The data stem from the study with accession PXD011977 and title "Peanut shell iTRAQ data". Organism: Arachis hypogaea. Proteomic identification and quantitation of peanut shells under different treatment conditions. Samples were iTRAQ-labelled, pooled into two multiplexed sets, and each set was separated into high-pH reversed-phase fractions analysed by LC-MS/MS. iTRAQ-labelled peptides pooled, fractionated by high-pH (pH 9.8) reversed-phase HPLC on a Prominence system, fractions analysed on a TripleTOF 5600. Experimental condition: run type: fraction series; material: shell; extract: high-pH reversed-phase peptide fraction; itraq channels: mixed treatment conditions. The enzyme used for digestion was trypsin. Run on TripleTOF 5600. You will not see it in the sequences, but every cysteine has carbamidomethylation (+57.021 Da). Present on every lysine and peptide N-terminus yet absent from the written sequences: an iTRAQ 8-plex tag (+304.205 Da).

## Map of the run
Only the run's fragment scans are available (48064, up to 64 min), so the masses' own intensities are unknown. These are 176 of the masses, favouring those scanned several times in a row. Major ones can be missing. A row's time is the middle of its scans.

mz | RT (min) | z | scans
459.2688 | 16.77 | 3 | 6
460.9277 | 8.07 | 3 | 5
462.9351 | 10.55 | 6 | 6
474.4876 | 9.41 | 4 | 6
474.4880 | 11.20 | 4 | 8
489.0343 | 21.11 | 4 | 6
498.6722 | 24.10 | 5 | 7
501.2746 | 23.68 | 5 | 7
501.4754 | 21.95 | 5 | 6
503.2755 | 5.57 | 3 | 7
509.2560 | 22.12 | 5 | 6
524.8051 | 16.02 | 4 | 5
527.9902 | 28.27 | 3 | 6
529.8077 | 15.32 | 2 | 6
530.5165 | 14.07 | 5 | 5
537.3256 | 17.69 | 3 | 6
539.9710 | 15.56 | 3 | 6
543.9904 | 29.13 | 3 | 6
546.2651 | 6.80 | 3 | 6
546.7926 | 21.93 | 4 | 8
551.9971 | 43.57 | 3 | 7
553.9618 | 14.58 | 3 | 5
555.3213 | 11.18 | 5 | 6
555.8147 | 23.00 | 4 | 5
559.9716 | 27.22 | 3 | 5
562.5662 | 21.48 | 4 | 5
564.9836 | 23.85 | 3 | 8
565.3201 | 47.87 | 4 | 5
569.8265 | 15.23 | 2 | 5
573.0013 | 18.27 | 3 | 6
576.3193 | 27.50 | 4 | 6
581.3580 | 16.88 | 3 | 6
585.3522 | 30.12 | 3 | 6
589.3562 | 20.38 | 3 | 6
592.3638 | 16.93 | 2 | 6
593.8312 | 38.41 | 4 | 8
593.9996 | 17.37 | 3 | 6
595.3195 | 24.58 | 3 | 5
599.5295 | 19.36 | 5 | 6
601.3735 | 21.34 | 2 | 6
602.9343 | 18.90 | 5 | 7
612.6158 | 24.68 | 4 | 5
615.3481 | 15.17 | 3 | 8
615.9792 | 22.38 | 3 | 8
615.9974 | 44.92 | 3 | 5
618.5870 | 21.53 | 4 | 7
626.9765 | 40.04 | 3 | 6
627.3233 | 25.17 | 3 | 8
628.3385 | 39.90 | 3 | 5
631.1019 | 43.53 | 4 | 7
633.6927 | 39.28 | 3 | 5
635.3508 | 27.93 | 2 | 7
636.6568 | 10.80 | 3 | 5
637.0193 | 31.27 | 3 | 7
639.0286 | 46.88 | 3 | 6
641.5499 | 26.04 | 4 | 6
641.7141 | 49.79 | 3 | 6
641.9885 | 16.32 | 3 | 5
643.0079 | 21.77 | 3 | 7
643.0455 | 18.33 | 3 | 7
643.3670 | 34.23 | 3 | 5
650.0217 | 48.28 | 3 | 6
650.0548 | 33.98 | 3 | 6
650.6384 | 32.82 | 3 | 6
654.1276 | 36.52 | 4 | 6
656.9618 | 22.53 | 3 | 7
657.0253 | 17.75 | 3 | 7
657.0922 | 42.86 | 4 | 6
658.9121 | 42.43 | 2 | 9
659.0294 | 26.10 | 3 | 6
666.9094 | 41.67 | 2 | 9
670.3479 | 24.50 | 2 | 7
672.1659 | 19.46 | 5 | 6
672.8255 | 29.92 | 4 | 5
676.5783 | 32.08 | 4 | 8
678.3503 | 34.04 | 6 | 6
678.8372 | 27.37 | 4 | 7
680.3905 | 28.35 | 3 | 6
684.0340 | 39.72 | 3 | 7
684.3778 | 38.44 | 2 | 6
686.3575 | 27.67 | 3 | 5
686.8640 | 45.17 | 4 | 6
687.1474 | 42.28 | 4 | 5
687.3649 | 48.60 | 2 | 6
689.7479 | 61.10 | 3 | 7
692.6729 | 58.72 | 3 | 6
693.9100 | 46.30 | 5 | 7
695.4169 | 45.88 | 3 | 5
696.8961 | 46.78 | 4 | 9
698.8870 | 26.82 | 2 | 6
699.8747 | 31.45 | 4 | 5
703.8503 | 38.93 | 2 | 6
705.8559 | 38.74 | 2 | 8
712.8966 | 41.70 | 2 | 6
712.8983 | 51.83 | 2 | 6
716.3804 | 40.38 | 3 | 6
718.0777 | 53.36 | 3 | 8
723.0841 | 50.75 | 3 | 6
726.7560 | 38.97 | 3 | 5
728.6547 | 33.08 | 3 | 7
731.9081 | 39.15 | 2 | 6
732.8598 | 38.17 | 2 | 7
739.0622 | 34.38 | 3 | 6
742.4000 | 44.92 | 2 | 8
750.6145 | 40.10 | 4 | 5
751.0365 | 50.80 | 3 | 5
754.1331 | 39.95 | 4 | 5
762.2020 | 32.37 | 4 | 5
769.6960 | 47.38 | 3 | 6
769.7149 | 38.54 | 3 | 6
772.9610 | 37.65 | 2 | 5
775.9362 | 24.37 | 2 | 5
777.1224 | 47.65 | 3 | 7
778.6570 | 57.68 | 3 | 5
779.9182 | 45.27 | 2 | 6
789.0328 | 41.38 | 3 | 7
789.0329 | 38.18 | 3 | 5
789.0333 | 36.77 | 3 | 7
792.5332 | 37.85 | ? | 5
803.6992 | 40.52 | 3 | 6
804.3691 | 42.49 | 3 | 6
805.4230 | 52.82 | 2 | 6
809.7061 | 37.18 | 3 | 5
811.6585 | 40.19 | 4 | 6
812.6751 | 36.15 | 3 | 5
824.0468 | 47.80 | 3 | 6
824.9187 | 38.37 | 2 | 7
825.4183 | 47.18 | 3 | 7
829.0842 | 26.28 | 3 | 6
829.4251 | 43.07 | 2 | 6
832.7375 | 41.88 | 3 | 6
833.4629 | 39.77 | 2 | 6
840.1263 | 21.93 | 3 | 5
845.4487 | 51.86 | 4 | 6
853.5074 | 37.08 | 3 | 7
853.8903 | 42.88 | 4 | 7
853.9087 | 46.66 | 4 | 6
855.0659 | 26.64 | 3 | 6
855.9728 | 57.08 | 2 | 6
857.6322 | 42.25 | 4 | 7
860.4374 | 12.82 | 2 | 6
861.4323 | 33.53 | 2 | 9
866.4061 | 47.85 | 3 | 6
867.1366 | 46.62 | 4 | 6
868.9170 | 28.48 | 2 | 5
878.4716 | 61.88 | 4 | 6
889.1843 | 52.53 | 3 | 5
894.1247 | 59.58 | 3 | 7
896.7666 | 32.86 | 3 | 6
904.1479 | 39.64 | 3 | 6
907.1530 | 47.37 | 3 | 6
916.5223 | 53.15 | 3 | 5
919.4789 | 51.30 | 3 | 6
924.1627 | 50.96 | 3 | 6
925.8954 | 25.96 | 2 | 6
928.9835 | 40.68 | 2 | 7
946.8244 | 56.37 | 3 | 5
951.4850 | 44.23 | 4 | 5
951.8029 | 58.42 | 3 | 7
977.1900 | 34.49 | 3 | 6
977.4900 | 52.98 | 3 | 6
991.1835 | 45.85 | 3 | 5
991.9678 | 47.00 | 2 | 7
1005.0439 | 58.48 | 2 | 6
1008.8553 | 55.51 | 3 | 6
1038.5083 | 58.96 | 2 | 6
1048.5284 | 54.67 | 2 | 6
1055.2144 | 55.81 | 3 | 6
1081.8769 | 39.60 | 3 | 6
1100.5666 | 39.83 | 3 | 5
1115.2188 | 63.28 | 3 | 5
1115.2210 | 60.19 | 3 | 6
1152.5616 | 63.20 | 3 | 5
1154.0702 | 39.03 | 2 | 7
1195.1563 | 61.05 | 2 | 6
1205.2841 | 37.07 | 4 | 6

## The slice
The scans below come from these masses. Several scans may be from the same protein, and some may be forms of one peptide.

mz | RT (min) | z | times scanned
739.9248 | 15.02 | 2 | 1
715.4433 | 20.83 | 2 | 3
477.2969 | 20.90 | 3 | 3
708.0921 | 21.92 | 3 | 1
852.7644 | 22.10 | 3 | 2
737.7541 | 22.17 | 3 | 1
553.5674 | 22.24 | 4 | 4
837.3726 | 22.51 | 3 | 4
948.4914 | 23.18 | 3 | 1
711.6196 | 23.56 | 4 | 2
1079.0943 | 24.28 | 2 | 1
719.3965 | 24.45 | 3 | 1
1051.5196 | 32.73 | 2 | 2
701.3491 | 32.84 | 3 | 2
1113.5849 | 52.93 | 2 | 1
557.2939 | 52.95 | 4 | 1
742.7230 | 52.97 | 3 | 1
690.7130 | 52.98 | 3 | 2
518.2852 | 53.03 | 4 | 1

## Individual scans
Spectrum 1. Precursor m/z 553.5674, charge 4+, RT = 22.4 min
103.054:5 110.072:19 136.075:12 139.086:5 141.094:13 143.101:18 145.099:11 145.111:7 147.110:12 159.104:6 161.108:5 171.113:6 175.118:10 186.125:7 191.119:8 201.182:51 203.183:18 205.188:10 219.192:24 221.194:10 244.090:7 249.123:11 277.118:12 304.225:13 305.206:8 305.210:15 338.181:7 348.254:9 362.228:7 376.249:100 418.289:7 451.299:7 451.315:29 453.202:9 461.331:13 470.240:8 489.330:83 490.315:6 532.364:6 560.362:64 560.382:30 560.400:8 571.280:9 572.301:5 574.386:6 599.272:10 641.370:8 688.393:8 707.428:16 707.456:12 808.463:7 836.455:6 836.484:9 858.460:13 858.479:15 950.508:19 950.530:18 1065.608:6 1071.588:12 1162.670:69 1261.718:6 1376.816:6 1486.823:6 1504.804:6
Putative peptide: ALAFENVPTRDEIK
Assignment confidence: 99%
Other candidates: none
Source protein: FAM86 N-terminal domain-containing protein (Ahy_A06g027425, A0A445CNL7)
Labelled peaks: 376.249 is b1 | 489.330 is b2 | 1162.670 is y7 | 560.362 is b3 | 451.315 is y1 | 950.530 is b6 | 707.428 is b4 | 305.210 is whole tag | 461.331 is a2 | 277.118 is internal-FE | 249.123 is internal-FE-28 | 599.272 is internal-PTRDE | 348.254 is a1 | 836.484 is b5 | 688.393 is y9(2+) | 244.090 is internal-EN | 808.463 is y4 | 532.364 is a3 | 1065.608 is y6 | 1504.804 is y10 | 1486.823 is y10-18 | 1261.718 is y8

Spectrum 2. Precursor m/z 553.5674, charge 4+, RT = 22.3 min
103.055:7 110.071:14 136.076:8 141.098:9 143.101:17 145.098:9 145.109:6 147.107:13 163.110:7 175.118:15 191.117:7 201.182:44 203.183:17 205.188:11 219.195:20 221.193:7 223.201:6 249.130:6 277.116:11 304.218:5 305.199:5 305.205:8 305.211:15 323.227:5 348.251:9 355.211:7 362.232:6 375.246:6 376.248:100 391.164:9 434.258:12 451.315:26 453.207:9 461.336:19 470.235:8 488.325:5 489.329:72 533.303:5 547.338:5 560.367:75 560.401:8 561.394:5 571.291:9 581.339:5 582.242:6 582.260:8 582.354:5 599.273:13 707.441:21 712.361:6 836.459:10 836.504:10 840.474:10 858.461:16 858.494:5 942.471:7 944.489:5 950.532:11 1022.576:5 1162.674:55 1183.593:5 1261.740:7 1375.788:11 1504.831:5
The same precursor as scan 1 and at about the same time. The peaks in common include that scan's b2, b3, b4, b6, y1, y7, y8 and y10.
Putative peptide: ALAFENVPTRDEIK
Assignment confidence: 99%
Other candidates: none
Source protein: FAM86 N-terminal domain-containing protein (Ahy_A06g027425, A0A445CNL7)
Labelled peaks: 376.248 is b1 | 560.367 is b3 | 489.329 is b2 | 1162.674 is y7 | 451.315 is y1 | 707.441 is b4 | 461.336 is a2 | 305.211 is whole tag | 277.116 is internal-FE | 1375.788 is y9 | 950.532 is b6 | 348.251 is a1 | 391.164 is internal-FEN | 470.235 is internal-PTRD | 1261.740 is y8 | 355.211 is internal-PTR | 712.361 is internal-PTRDEI | 1504.831 is y10

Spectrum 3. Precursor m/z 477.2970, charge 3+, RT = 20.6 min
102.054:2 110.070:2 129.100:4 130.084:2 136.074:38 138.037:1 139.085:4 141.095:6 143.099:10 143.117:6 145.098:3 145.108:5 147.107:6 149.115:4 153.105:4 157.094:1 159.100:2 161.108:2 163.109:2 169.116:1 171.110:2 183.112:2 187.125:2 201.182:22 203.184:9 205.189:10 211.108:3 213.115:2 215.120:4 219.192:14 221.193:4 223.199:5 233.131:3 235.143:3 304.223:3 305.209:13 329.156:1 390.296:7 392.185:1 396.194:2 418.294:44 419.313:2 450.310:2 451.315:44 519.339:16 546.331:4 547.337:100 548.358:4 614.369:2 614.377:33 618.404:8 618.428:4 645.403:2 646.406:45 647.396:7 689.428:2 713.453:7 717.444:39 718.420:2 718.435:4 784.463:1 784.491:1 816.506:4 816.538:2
Putative peptide: LEVAVYK
Assignment confidence: 95%
Other candidates: none
Source protein: Beta-galactosidase (Ahy_A08g039298, A0A445BVV8)
Labelled peaks: 547.337 is b2 | 646.406 is b3 | 451.315 is y1 | 418.294 is b1 | 717.444 is b4 | 136.074 is Y immonium | 614.377 is y2 | 519.339 is a2 | 305.209 is whole tag | 618.404 is a3 | 713.453 is y3 | 390.296 is a1 | 816.506 is b5 | 102.054 is E immonium | 784.491 is y4

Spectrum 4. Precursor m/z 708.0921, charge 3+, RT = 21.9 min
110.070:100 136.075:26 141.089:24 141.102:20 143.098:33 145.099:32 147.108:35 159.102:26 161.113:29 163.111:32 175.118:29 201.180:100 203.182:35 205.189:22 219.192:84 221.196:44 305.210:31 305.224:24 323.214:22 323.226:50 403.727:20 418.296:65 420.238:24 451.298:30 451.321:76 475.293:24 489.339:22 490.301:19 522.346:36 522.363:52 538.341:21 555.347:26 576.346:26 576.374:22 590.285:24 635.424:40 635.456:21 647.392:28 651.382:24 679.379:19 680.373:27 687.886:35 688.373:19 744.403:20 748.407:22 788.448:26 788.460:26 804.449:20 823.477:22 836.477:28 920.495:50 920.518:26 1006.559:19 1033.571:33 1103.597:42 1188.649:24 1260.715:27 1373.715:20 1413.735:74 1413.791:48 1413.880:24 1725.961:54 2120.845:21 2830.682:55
Putative peptide: IHHNNLLNNILAK
Assignment confidence: 99%
Other candidates: none
Source protein: FAM86 N-terminal domain-containing protein (Ahy_A06g027425, A0A445CNL7)
Labelled peaks: 110.070 is H immonium | 451.321 is y1 | 418.296 is b1 | 522.363 is y2 | 920.495 is b5 | 687.886 is b9(2+) | 1033.571 is b6 | 305.210 is whole tag | 836.477 is b12(2+) | 1260.715 is b8 | 788.448 is b4-18 | 555.347 is b2 | 403.727 is b4(2+) | 679.379 is b9-17(2+)

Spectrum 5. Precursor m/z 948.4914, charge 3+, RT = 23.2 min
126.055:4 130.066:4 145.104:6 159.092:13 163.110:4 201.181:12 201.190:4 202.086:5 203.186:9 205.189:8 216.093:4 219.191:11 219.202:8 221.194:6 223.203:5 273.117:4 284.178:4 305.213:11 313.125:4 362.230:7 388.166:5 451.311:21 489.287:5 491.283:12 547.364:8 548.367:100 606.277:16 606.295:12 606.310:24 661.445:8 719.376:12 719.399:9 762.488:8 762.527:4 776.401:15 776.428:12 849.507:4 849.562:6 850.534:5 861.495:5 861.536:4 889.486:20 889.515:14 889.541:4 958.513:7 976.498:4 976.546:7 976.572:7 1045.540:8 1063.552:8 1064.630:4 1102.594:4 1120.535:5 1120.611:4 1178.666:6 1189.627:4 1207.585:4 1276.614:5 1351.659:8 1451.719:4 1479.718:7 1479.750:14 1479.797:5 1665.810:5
Putative peptide: GEDLGLSSGSSGQWNSQSTLPK
Assignment confidence: 99%
Other candidates: none
Source protein: Beta-galactosidase (Ahy_A08g039298, A0A445BVV8)
Labelled peaks: 548.367 is y2 | 606.310 is b3 | 451.311 is y1 | 889.486 is b6 | 776.401 is b5 | 159.092 is W immonium | 491.283 is b2 | 305.213 is whole tag | 719.399 is b4 | 1045.540 is b8-18 | 1063.552 is b8 | 762.488 is y4 | 661.445 is y3 | 1351.659 is b12 | 362.230 is b1 | 958.513 is b7-18 | 1479.718 is b13 | 1178.666 is y8 | 861.495 is a6 | 1665.810 is b14 | 1276.614 is b11-18 | 1451.719 is a13 | 1064.630 is y7 | 273.117 is internal-SGQ

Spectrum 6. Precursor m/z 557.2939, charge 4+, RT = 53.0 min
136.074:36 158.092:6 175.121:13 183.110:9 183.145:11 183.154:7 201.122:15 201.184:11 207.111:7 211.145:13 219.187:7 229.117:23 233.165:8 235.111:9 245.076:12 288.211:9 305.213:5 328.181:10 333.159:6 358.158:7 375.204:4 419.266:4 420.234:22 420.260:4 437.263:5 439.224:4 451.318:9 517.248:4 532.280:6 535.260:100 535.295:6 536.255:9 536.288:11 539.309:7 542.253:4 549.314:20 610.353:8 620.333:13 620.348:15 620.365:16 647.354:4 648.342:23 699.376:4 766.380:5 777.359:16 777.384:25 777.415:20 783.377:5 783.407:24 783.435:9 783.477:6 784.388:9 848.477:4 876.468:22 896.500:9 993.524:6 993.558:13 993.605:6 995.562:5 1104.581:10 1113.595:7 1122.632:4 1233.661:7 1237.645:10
Putative peptide: DDIEVLDEPLYANFLR
Assignment confidence: 99%
Other candidates: none
Source protein: FAM86 N-terminal domain-containing protein (Ahy_A06g027425, A0A445CNL7)
Labelled peaks: 535.260 is b2 | 136.074 is Y immonium | 777.384 is b4 | 783.407 is y6 | 229.117 is internal-DI | 648.342 is b3 | 420.234 is b1 | 876.468 is b5 | 549.314 is y4 | 201.122 is internal-DI-28 | 620.348 is y5 | 175.121 is y1 | 993.558 is y8 | 211.145 is internal-PL | 245.076 is internal-DE | 1104.581 is b7 | 1237.645 is y10 | 896.500 is y7 | 358.158 is internal-DIE | 158.092 is y1-17 | 532.280 is y4-17 | 766.380 is y6-17 | 305.213 is whole tag | 517.248 is b2-18 | 375.204 is internal-NFL

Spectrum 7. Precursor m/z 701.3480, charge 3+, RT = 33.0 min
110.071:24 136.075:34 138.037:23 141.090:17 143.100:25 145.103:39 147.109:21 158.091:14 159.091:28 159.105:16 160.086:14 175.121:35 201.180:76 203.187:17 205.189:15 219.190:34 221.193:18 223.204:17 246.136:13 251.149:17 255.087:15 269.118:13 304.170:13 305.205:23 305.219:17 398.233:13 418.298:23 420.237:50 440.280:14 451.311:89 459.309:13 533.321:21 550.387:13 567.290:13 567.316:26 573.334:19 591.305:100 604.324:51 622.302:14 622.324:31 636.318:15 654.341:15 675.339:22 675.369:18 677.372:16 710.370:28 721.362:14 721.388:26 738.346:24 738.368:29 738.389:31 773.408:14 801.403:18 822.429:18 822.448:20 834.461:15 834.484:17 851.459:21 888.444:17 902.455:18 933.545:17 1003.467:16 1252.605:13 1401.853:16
Putative peptide: DGNFIGQDEFAGPFQR
Assignment confidence: 99%
Other candidates: none
Source protein: RING-type domain-containing protein (Ahy_B03g067437, A0A445A6T2)
Labelled peaks: 591.305 is b3 | 604.324 is y5 | 420.237 is b1 | 175.121 is y1 | 738.368 is b4 | 851.459 is b5 | 822.429 is y7 | 675.369 is y6 | 158.091 is y1-17

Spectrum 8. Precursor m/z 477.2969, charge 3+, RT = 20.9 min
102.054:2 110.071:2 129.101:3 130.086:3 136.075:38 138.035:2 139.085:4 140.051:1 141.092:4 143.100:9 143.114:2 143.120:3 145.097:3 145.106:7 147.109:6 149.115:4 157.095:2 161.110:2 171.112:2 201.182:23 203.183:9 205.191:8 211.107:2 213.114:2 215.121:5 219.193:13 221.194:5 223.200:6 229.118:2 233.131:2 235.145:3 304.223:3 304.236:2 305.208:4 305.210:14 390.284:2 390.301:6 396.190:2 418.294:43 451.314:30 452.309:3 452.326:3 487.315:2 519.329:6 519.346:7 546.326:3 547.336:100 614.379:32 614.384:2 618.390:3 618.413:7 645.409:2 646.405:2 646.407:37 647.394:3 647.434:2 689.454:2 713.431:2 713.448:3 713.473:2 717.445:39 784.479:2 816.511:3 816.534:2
Same precursor as scan 3 and at about the same time. Shared peaks include scan 3's b2, b3, b4, b5, y1, y2, y3 and y4.
Putative peptide: LEVAVYK
Assignment confidence: 95%
Other candidates: none
Source protein: Beta-galactosidase (Ahy_A08g039298, A0A445BVV8)
Labelled peaks: 547.336 is b2 | 418.294 is b1 | 717.445 is b4 | 136.075 is Y immonium | 646.407 is b3 | 451.314 is y1 | 305.210 is whole tag | 618.413 is a3 | 519.346 is a2 | 390.301 is a1 | 816.511 is b5 | 713.448 is y3 | 784.479 is y4 | 614.384 is y2 | 211.107 is internal-EV-18 | 229.118 is internal-EV | 102.054 is E immonium | 171.112 is internal-VA

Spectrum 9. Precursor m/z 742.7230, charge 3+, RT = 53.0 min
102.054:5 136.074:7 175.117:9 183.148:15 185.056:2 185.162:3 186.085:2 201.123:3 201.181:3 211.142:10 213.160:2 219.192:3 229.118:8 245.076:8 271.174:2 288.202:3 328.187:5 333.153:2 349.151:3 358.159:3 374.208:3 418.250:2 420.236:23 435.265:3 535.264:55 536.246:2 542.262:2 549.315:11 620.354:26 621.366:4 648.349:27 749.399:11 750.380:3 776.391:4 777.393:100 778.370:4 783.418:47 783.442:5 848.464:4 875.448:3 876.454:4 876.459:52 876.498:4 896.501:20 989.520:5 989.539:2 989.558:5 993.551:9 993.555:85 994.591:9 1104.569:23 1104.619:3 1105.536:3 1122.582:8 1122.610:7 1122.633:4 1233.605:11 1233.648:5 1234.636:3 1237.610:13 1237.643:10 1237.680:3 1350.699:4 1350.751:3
The same neutral mass as scan 6, at another charge and at about the same time. The peaks in common include that scan's b5, b7, y1, y4, y5, y6, y7 and y8.
Putative peptide: DDIEVLDEPLYANFLR
Assignment confidence: 99%
Other candidates: none
Source protein: FAM86 N-terminal domain-containing protein (Ahy_A06g027425, A0A445CNL7)
Labelled peaks: 777.393 is b4 | 535.264 is b2 | 876.459 is b5 | 783.418 is y6 | 648.349 is b3 | 620.354 is y5 | 1104.569 is b7 | 420.236 is b1 | 896.501 is y7 | 183.148 is internal-PL-28 | 1237.610 is y10 | 749.399 is a4 | 1233.605 is b8 | 549.315 is y4 | 211.142 is internal-PL | 993.551 is y8 | 175.117 is y1 | 1122.582 is y9 | 229.118 is internal-DI | 245.076 is internal-DE | 136.074 is Y immonium | 328.187 is internal-VLD | 102.054 is E immonium | 848.464 is a5 | 1350.699 is y11 | 374.208 is internal-PLY | 288.202 is y2 | 358.159 is internal-DIE | 201.123 is internal-DI-28 | 349.151 is internal-YAN | 435.265 is y3 | 185.162 is internal-VL-28 | 186.085 is internal-AN | 271.174 is y2-17 | 333.153 is internal-ANF | 213.160 is internal-VL | 418.250 is y3-17 | 989.539 is b6

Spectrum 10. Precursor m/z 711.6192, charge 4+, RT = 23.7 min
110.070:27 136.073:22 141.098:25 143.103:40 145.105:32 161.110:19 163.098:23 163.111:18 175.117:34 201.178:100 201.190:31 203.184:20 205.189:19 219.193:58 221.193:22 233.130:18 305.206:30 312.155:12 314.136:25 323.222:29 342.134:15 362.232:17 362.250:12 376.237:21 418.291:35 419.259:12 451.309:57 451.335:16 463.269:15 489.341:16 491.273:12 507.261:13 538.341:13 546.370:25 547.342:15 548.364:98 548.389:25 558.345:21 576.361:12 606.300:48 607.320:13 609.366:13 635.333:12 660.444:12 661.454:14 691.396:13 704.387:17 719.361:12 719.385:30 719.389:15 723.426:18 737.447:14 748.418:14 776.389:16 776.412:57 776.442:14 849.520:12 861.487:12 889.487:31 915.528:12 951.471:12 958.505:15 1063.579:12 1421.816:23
Same neutral mass as scan 5, at another charge. Recurring here: scan 5's b2, b3, b4, b5, b6, y1, y2 and y3.
Putative peptide: GEDLGLSSGSSGQWNSQSTLPK
Assignment confidence: 90%
Other candidates: none
Source protein: Beta-galactosidase (Ahy_A08g039298, A0A445BVV8)
Labelled peaks: 548.364 is y2 | 451.309 is y1 | 776.412 is b5 | 606.300 is b3 | 889.487 is b6 | 362.232 is b1 | 958.505 is b7-18 | 719.389 is b4 | 661.454 is y3 | 849.520 is y5 | 491.273 is b2 | 861.487 is a6

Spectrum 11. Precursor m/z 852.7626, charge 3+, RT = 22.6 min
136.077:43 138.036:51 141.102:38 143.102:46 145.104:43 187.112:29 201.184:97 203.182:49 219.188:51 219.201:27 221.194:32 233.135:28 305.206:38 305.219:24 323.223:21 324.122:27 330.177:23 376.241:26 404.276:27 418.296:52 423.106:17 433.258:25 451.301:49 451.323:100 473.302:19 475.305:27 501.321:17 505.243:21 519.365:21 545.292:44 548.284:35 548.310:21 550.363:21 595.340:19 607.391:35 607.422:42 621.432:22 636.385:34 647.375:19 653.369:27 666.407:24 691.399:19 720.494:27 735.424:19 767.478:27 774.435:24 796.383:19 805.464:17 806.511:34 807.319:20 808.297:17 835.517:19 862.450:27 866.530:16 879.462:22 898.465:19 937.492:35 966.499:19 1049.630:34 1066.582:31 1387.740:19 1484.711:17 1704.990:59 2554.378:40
Putative peptide: LTFCASSNNNCM[Oxidation]DIGVK at M+1
Assignment confidence: 55%
Other candidates: none
Source protein: Kunitz-type trypsin inhibitor (Ahy_B09g095435, A0A444XDS8), if the peptide is right
Labelled peaks: 451.323 is y1 | 418.296 is b1 | 720.494 is y4 | 666.407 is b3 | 879.462 is b5-18 | 835.517 is y5 | 966.499 is b6-18 | 1484.711 is y10

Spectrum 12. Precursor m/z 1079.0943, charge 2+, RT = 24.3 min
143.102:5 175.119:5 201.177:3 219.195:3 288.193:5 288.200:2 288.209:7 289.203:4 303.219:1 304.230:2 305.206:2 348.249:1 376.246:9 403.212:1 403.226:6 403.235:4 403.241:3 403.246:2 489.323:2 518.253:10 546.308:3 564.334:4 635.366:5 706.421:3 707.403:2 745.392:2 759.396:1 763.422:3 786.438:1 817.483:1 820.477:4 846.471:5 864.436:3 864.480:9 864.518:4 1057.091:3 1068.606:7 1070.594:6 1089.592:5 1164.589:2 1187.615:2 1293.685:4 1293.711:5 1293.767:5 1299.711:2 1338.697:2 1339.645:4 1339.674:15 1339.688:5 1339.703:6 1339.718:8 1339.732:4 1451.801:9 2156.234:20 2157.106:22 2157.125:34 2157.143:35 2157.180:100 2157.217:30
Putative peptide: ATSAAGTPQPLLQVN[Deamidated]DLR
Assignment confidence: 98%
Other candidates: none
Source protein: ABC transporter domain-containing protein (Ahy_B03g064546, A0A444ZZT3)
Labelled peaks: 2157.180 is p | 518.253 is y4 | 376.246 is b1 | 864.480 is b7 | 1451.801 is y13 | 1068.606 is y9 | 403.226 is y3 | 1070.594 is p-17(2+) | 635.366 is b4 | 175.119 is y1 | 1089.592 is b9 | 846.471 is b7-18 | 1293.711 is y11 | 564.334 is b3 | 763.422 is b6 | 546.308 is b3-18 | 288.200 is y2 | 1299.711 is b11 | 745.392 is y6 | 348.249 is a1

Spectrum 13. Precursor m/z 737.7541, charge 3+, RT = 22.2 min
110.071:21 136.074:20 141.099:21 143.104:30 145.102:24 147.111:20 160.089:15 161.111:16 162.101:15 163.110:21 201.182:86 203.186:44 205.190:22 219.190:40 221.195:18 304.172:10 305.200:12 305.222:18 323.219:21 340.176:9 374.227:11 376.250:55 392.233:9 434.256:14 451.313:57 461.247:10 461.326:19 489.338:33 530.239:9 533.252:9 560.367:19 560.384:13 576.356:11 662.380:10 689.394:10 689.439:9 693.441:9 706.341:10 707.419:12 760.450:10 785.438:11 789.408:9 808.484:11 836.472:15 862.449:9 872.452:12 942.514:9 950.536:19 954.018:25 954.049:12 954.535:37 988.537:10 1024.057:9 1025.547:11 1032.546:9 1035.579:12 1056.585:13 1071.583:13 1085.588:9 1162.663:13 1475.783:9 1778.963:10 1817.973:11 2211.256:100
The same neutral mass as scan 1, at another charge and at about the same time. The peaks in common include that scan's b1, b2, b3, b5, b6, y1 and y7.
Putative peptide: ALAFENVPTRDEIK
Assignment confidence: 99%
Other candidates: none
Source protein: FAM86 N-terminal domain-containing protein (Ahy_A06g027425, A0A445CNL7)
Labelled peaks: 2211.256 is p | 451.313 is y1 | 376.250 is b1 | 489.338 is b2 | 950.536 is b6 | 560.367 is b3 | 836.472 is b5 | 1162.663 is y7 | 872.452 is b13-17(2+) | 808.484 is y4 | 1817.973 is y13-18 | 689.439 is b4-18 | 693.441 is y3 | 1032.546 is b7-17

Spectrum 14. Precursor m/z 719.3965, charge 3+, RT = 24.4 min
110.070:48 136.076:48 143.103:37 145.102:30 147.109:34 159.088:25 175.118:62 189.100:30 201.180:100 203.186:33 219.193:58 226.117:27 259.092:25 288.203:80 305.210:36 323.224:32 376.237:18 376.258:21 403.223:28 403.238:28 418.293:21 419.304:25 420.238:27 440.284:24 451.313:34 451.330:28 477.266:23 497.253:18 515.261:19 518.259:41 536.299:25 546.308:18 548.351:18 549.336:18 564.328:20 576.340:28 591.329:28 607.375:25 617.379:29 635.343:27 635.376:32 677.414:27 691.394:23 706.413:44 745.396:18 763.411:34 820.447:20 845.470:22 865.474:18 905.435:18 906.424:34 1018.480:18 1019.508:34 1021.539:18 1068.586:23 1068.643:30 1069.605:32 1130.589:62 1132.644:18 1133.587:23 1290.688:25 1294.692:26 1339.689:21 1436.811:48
Relative to scan 12, the neutral mass is about 1.01 Da lighter. Recurring here: that scan's b3, b4, b6, y1, y2 and y3.
Putative peptide: ATSAAGTPQPLLQVNDLR
Assignment confidence: 90%
Other candidates: none
Source protein: ABC transporter domain-containing protein (Ahy_B03g064546, A0A444ZZT3)
Labelled peaks: 288.203 is y2 | 175.118 is y1 | 706.413 is b5 | 305.210 is whole tag | 763.411 is b6 | 635.376 is b4 | 403.223 is y3 | 420.238 is y7-18(2+) | 477.266 is y8-17(2+) | 564.328 is b3 | 546.308 is b3-18

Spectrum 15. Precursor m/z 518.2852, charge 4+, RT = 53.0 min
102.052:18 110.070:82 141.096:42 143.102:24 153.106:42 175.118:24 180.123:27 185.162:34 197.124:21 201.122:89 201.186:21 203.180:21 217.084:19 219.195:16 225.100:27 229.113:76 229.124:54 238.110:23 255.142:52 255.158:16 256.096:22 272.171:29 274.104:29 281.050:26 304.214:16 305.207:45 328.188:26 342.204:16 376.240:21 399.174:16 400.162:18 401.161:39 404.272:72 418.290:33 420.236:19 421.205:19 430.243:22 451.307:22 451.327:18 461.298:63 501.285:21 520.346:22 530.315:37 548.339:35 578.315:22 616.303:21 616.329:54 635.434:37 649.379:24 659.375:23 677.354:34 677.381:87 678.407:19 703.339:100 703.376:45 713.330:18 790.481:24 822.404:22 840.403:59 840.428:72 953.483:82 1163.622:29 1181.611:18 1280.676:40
Putative peptide: VGSEIVEVIHSWSAPR
Assignment confidence: 99%
Other candidates: none
Source protein: FAM86 N-terminal domain-containing protein (Ahy_A06g027425, A0A445CNL7)
Labelled peaks: 703.339 is y6 | 677.381 is b4 | 953.483 is y8 | 110.070 is H immonium | 461.298 is b2 | 840.403 is y7 | 616.329 is y5 | 255.142 is y2-17 | 1280.676 is y11 | 530.315 is b3-18 | 548.339 is b3 | 272.171 is y2 | 274.104 is internal-GSE | 328.188 is internal-VEV | 175.118 is y1 | 649.379 is a4 | 659.375 is b4-18 | 430.243 is y4 | 822.404 is y7-18 | 520.346 is a3 | 1181.611 is y10 | 342.204 is internal-EIV

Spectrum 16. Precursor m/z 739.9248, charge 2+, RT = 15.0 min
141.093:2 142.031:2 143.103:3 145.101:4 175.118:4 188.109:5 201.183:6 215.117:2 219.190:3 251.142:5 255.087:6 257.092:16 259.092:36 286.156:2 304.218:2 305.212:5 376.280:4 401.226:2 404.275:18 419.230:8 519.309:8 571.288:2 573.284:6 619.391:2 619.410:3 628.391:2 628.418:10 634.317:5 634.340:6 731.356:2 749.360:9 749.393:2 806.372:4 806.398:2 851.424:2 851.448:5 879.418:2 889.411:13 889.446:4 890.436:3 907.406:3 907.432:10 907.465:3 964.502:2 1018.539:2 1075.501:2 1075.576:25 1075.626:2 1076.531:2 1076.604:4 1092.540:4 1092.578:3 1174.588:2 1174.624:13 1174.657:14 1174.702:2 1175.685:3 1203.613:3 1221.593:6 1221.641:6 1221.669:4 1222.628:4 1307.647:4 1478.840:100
Putative peptide: VGSSTDLIVQR
Assignment confidence: 90%
Other candidates: none
Source protein: RNA helicase (Ahy_B04g069226, A0A444ZBY6)
Labelled peaks: 1478.840 is p | 1075.576 is y10 | 404.275 is b1 | 628.418 is y5 | 305.212 is whole tag | 851.448 is b6 | 175.118 is y1 | 376.280 is a1 | 286.156 is y2-17 | 1018.539 is y9

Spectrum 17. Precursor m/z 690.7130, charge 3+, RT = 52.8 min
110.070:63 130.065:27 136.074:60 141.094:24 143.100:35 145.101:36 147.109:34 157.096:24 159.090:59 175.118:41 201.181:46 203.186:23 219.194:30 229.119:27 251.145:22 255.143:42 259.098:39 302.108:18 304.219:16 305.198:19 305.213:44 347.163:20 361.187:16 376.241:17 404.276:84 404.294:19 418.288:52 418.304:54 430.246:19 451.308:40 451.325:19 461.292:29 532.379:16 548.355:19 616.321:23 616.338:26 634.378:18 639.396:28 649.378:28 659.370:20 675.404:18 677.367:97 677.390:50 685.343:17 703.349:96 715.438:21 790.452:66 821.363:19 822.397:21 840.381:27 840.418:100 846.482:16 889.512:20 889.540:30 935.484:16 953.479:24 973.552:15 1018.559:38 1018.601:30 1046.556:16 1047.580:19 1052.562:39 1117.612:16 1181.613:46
Same neutral mass as scan 15, in a different charge state and at about the same time. The peaks in common include that scan's b4, y1, y4, y5, y6, y7, y8 and y10.
Putative peptide: VGSEIVEVIHSWSAPR
Assignment confidence: 99%
Other candidates: none
Source protein: FAM86 N-terminal domain-containing protein (Ahy_A06g027425, A0A445CNL7)
Labelled peaks: 840.418 is y7 | 677.367 is b4 | 703.349 is y6 | 404.276 is b1 | 790.452 is b5 | 110.070 is H immonium | 159.090 is W immonium | 1181.613 is y10 | 305.213 is whole tag | 255.143 is y2-17 | 175.118 is y1 | 1052.562 is y9 | 1018.559 is b7 | 889.540 is b6 | 649.378 is a4 | 229.119 is internal-VE | 953.479 is y8 | 616.321 is y5 | 822.397 is y7-18 | 659.370 is b4-18 | 430.246 is y4 | 685.343 is y6-18 | 935.484 is y8-18

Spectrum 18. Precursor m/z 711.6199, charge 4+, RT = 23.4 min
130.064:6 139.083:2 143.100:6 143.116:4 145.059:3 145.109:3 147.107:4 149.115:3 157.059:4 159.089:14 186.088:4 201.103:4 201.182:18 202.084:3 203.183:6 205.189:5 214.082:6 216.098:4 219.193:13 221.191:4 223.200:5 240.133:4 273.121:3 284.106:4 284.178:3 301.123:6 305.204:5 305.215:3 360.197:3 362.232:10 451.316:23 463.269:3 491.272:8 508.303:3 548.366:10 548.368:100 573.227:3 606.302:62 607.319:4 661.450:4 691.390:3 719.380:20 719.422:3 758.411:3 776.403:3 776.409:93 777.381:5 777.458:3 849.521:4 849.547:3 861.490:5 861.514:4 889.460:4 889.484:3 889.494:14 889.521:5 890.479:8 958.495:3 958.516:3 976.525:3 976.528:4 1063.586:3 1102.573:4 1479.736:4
The same neutral mass as scan 5, at another charge and at about the same time. Recurring here: that scan's b2, b3, b5, b6, b13, y1, y2 and y3.
Putative peptide: GEDLGLSSGSSGQWNSQSTLPK
Assignment confidence: 99%
Other candidates: none
Source protein: Beta-galactosidase (Ahy_A08g039298, A0A445BVV8)
Labelled peaks: 548.368 is y2 | 776.409 is b5 | 606.302 is b3 | 451.316 is y1 | 719.380 is b4 | 889.494 is b6 | 159.089 is W immonium | 362.232 is b1 | 491.272 is b2 | 861.490 is a6 | 661.450 is y3 | 216.098 is internal-SQ | 186.088 is internal-GQ | 1102.573 is b9-18 | 1479.736 is b13 | 145.059 is internal-SG | 849.547 is y5 | 958.516 is b7-18 | 691.390 is a4 | 976.525 is b7 | 758.411 is b5-18

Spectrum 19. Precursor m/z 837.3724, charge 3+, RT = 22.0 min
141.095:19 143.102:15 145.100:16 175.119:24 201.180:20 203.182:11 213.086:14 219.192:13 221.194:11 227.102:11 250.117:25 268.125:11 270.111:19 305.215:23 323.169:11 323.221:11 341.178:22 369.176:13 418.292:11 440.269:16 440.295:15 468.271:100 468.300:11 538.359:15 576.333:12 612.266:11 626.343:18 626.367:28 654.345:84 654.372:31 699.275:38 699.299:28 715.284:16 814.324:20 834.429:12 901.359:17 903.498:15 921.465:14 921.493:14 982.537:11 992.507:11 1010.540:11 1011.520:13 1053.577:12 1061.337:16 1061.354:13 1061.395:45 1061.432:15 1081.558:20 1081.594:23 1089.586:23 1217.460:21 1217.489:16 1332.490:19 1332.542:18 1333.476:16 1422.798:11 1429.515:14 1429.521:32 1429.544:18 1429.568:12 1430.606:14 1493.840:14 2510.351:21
Putative peptide: YWPTSAAPN[Deamidated]GVCSDSCNYR
Assignment confidence: 90%
Other candidates: none
Source protein: Beta-galactosidase (Ahy_A08g039298, A0A445BVV8)
Labelled peaks: 468.271 is b1 | 654.345 is b2 | 1061.395 is y8 | 626.367 is a2 | 699.299 is y5 | 175.119 is y1 | 305.215 is whole tag | 1217.460 is y10 | 1081.558 is b7 | 814.324 is y6 | 1332.490 is y11 | 270.111 is internal-PN[Deamidated]G | 1429.544 is y12 | 901.359 is y7 | 715.284 is y12(2+) | 921.465 is b5-18 | 369.176 is internal-PN[Deamidated]GV | 1053.577 is a7 | 834.429 is b4-18 | 612.266 is y4 | 1010.540 is b6 | 982.537 is a6 | 992.507 is b6-18

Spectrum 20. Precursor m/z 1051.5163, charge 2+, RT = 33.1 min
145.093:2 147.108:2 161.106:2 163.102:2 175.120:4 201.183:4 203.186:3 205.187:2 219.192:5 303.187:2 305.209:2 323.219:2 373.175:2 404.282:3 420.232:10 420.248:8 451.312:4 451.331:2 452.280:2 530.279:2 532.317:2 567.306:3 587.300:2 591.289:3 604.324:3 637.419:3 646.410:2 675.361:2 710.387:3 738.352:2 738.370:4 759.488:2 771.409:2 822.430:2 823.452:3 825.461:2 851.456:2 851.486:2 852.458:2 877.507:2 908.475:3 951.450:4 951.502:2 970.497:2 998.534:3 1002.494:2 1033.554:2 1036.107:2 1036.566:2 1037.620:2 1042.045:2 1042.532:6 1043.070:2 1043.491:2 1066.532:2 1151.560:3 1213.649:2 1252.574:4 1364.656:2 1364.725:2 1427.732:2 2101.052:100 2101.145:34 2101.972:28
The same neutral mass as scan 7, in a different charge state and at about the same time. The peaks in common include scan 7's b1, b4, b5, y1, y5, y6 and y7.
Putative peptide: DGNFIGQDEFAGPFQR
Assignment confidence: 90%
Other candidates: none
Source protein: RING-type domain-containing protein (Ahy_B03g067437, A0A445A6T2)
Labelled peaks: 420.232 is b1 | 951.450 is y8 | 175.120 is y1 | 738.370 is b4 | 1151.560 is b8 | 908.475 is b6 | 604.324 is y5 | 1364.656 is y12 | 822.430 is y7 | 530.279 is y4-17 | 675.361 is y6 | 851.456 is b5 | 587.300 is y5-17

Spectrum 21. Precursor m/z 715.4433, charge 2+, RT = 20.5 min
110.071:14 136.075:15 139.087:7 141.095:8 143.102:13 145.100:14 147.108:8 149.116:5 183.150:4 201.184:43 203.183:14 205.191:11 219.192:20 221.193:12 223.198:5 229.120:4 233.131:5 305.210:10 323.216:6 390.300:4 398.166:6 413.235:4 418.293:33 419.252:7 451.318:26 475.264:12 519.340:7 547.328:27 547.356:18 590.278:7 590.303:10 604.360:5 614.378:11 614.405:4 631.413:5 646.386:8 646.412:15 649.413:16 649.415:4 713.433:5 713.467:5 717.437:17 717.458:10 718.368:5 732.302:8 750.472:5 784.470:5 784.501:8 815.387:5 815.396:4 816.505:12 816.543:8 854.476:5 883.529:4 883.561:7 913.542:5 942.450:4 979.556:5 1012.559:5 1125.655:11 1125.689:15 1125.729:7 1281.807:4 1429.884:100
Same neutral mass as scan 3, at another charge and at about the same time. Shared peaks include that scan's b1, b3, b4, b5, y1, y2 and y4.
Putative peptide: LEVAVYK
Assignment confidence: 95%
Other candidates: none
Source protein: Beta-galactosidase (Ahy_A08g039298, A0A445BVV8)
Labelled peaks: 1429.884 is p | 418.293 is b1 | 451.318 is y1 | 717.437 is b4 | 646.412 is b3 | 136.075 is Y immonium | 816.505 is b5 | 614.378 is y2 | 305.210 is whole tag | 784.501 is y4 | 519.340 is a2 | 883.561 is y5 | 390.300 is a1

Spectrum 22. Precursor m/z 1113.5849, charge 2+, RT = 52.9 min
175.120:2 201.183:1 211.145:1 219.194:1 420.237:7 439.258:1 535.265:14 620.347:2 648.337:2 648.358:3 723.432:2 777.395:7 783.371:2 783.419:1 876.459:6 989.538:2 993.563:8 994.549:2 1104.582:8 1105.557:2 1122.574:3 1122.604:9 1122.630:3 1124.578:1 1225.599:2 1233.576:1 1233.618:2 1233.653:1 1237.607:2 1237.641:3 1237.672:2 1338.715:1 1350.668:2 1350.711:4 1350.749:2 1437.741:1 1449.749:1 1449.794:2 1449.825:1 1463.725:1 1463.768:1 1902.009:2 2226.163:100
Same neutral mass as scan 9, at another charge and at about the same time. Recurring here: scan 9's b8, y1, y5, y6, y8, y9, y10 and y11.
Putative peptide: DDIEVLDEPLYANFLR
Assignment confidence: 99%
Other candidates: none
Source protein: FAM86 N-terminal domain-containing protein (Ahy_A06g027425, A0A445CNL7)
Labelled peaks: 2226.163 is p | 535.265 is b2 | 1122.604 is y9 | 993.563 is y8 | 1104.582 is b7 | 420.237 is b1 | 777.395 is b4 | 876.459 is b5 | 1350.711 is y11 | 648.358 is b3 | 1237.607 is y10 | 1105.557 is y9-17 | 175.120 is y1 | 989.538 is b6 | 1233.618 is b8 | 620.347 is y5 | 1449.794 is y12 | 783.419 is y6

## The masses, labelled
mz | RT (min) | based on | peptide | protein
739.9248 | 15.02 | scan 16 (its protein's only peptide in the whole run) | VGSSTDLIVQR | RNA helicase (A0A444ZBY6) (rests on one peptide)
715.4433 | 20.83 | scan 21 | LEVAVYK | Beta-galactosidase (A0A445BVV8)
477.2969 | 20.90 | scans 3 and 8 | LEVAVYK | Beta-galactosidase (A0A445BVV8)
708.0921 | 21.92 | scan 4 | IHHNNLLNNILAK | FAM86 N-terminal domain-containing protein (A0A445CNL7)
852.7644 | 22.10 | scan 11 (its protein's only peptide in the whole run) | LTFCASSNNNCM[Oxidation]DIGVK at M+1 (uncertain) | Kunitz-type trypsin inhibitor (A0A444XDS8), if the peptide is right (rests on one peptide)
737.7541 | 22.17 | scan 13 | ALAFENVPTRDEIK | FAM86 N-terminal domain-containing protein (A0A445CNL7)
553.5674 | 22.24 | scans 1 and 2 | ALAFENVPTRDEIK | FAM86 N-terminal domain-containing protein (A0A445CNL7)
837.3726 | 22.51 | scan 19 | YWPTSAAPN[Deamidated]GVCSDSCNYR | Beta-galactosidase (A0A445BVV8)
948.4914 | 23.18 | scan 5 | GEDLGLSSGSSGQWNSQSTLPK | Beta-galactosidase (A0A445BVV8)
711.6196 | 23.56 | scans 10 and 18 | GEDLGLSSGSSGQWNSQSTLPK | Beta-galactosidase (A0A445BVV8)
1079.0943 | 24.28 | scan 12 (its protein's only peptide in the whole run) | ATSAAGTPQPLLQVN[Deamidated]DLR | ABC transporter domain-containing protein (A0A444ZZT3) (rests on one peptide)
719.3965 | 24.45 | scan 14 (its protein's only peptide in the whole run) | ATSAAGTPQPLLQVNDLR | ABC transporter domain-containing protein (A0A444ZZT3) (rests on one peptide)
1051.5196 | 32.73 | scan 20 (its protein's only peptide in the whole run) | DGNFIGQDEFAGPFQR | RING-type domain-containing protein (A0A445A6T2) (rests on one peptide)
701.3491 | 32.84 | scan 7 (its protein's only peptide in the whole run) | DGNFIGQDEFAGPFQR | RING-type domain-containing protein (A0A445A6T2) (rests on one peptide)
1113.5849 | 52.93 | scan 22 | DDIEVLDEPLYANFLR | FAM86 N-terminal domain-containing protein (A0A445CNL7)
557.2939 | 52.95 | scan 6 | DDIEVLDEPLYANFLR | FAM86 N-terminal domain-containing protein (A0A445CNL7)
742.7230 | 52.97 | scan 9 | DDIEVLDEPLYANFLR | FAM86 N-terminal domain-containing protein (A0A445CNL7)
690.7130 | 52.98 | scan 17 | VGSEIVEVIHSWSAPR | FAM86 N-terminal domain-containing protein (A0A445CNL7)
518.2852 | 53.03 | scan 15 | VGSEIVEVIHSWSAPR | FAM86 N-terminal domain-containing protein (A0A445CNL7)

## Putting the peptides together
- Scans 1, 2, 4, 6, 9, 13, 15, 17 and 22: 4 peptides of FAM86 N-terminal domain-containing protein (Ahy_A06g027425, A0A445CNL7). These scans cover residues 425-440, 454-469, 745-758 and 837-849 of its 976 residues.
- Scans 3, 5, 8, 10, 18, 19 and 21: 3 peptides of Beta-galactosidase (Ahy_A08g039298, A0A445BVV8). These scans cover residues 377-383, 618-639 and 681-699 of its 865 residues.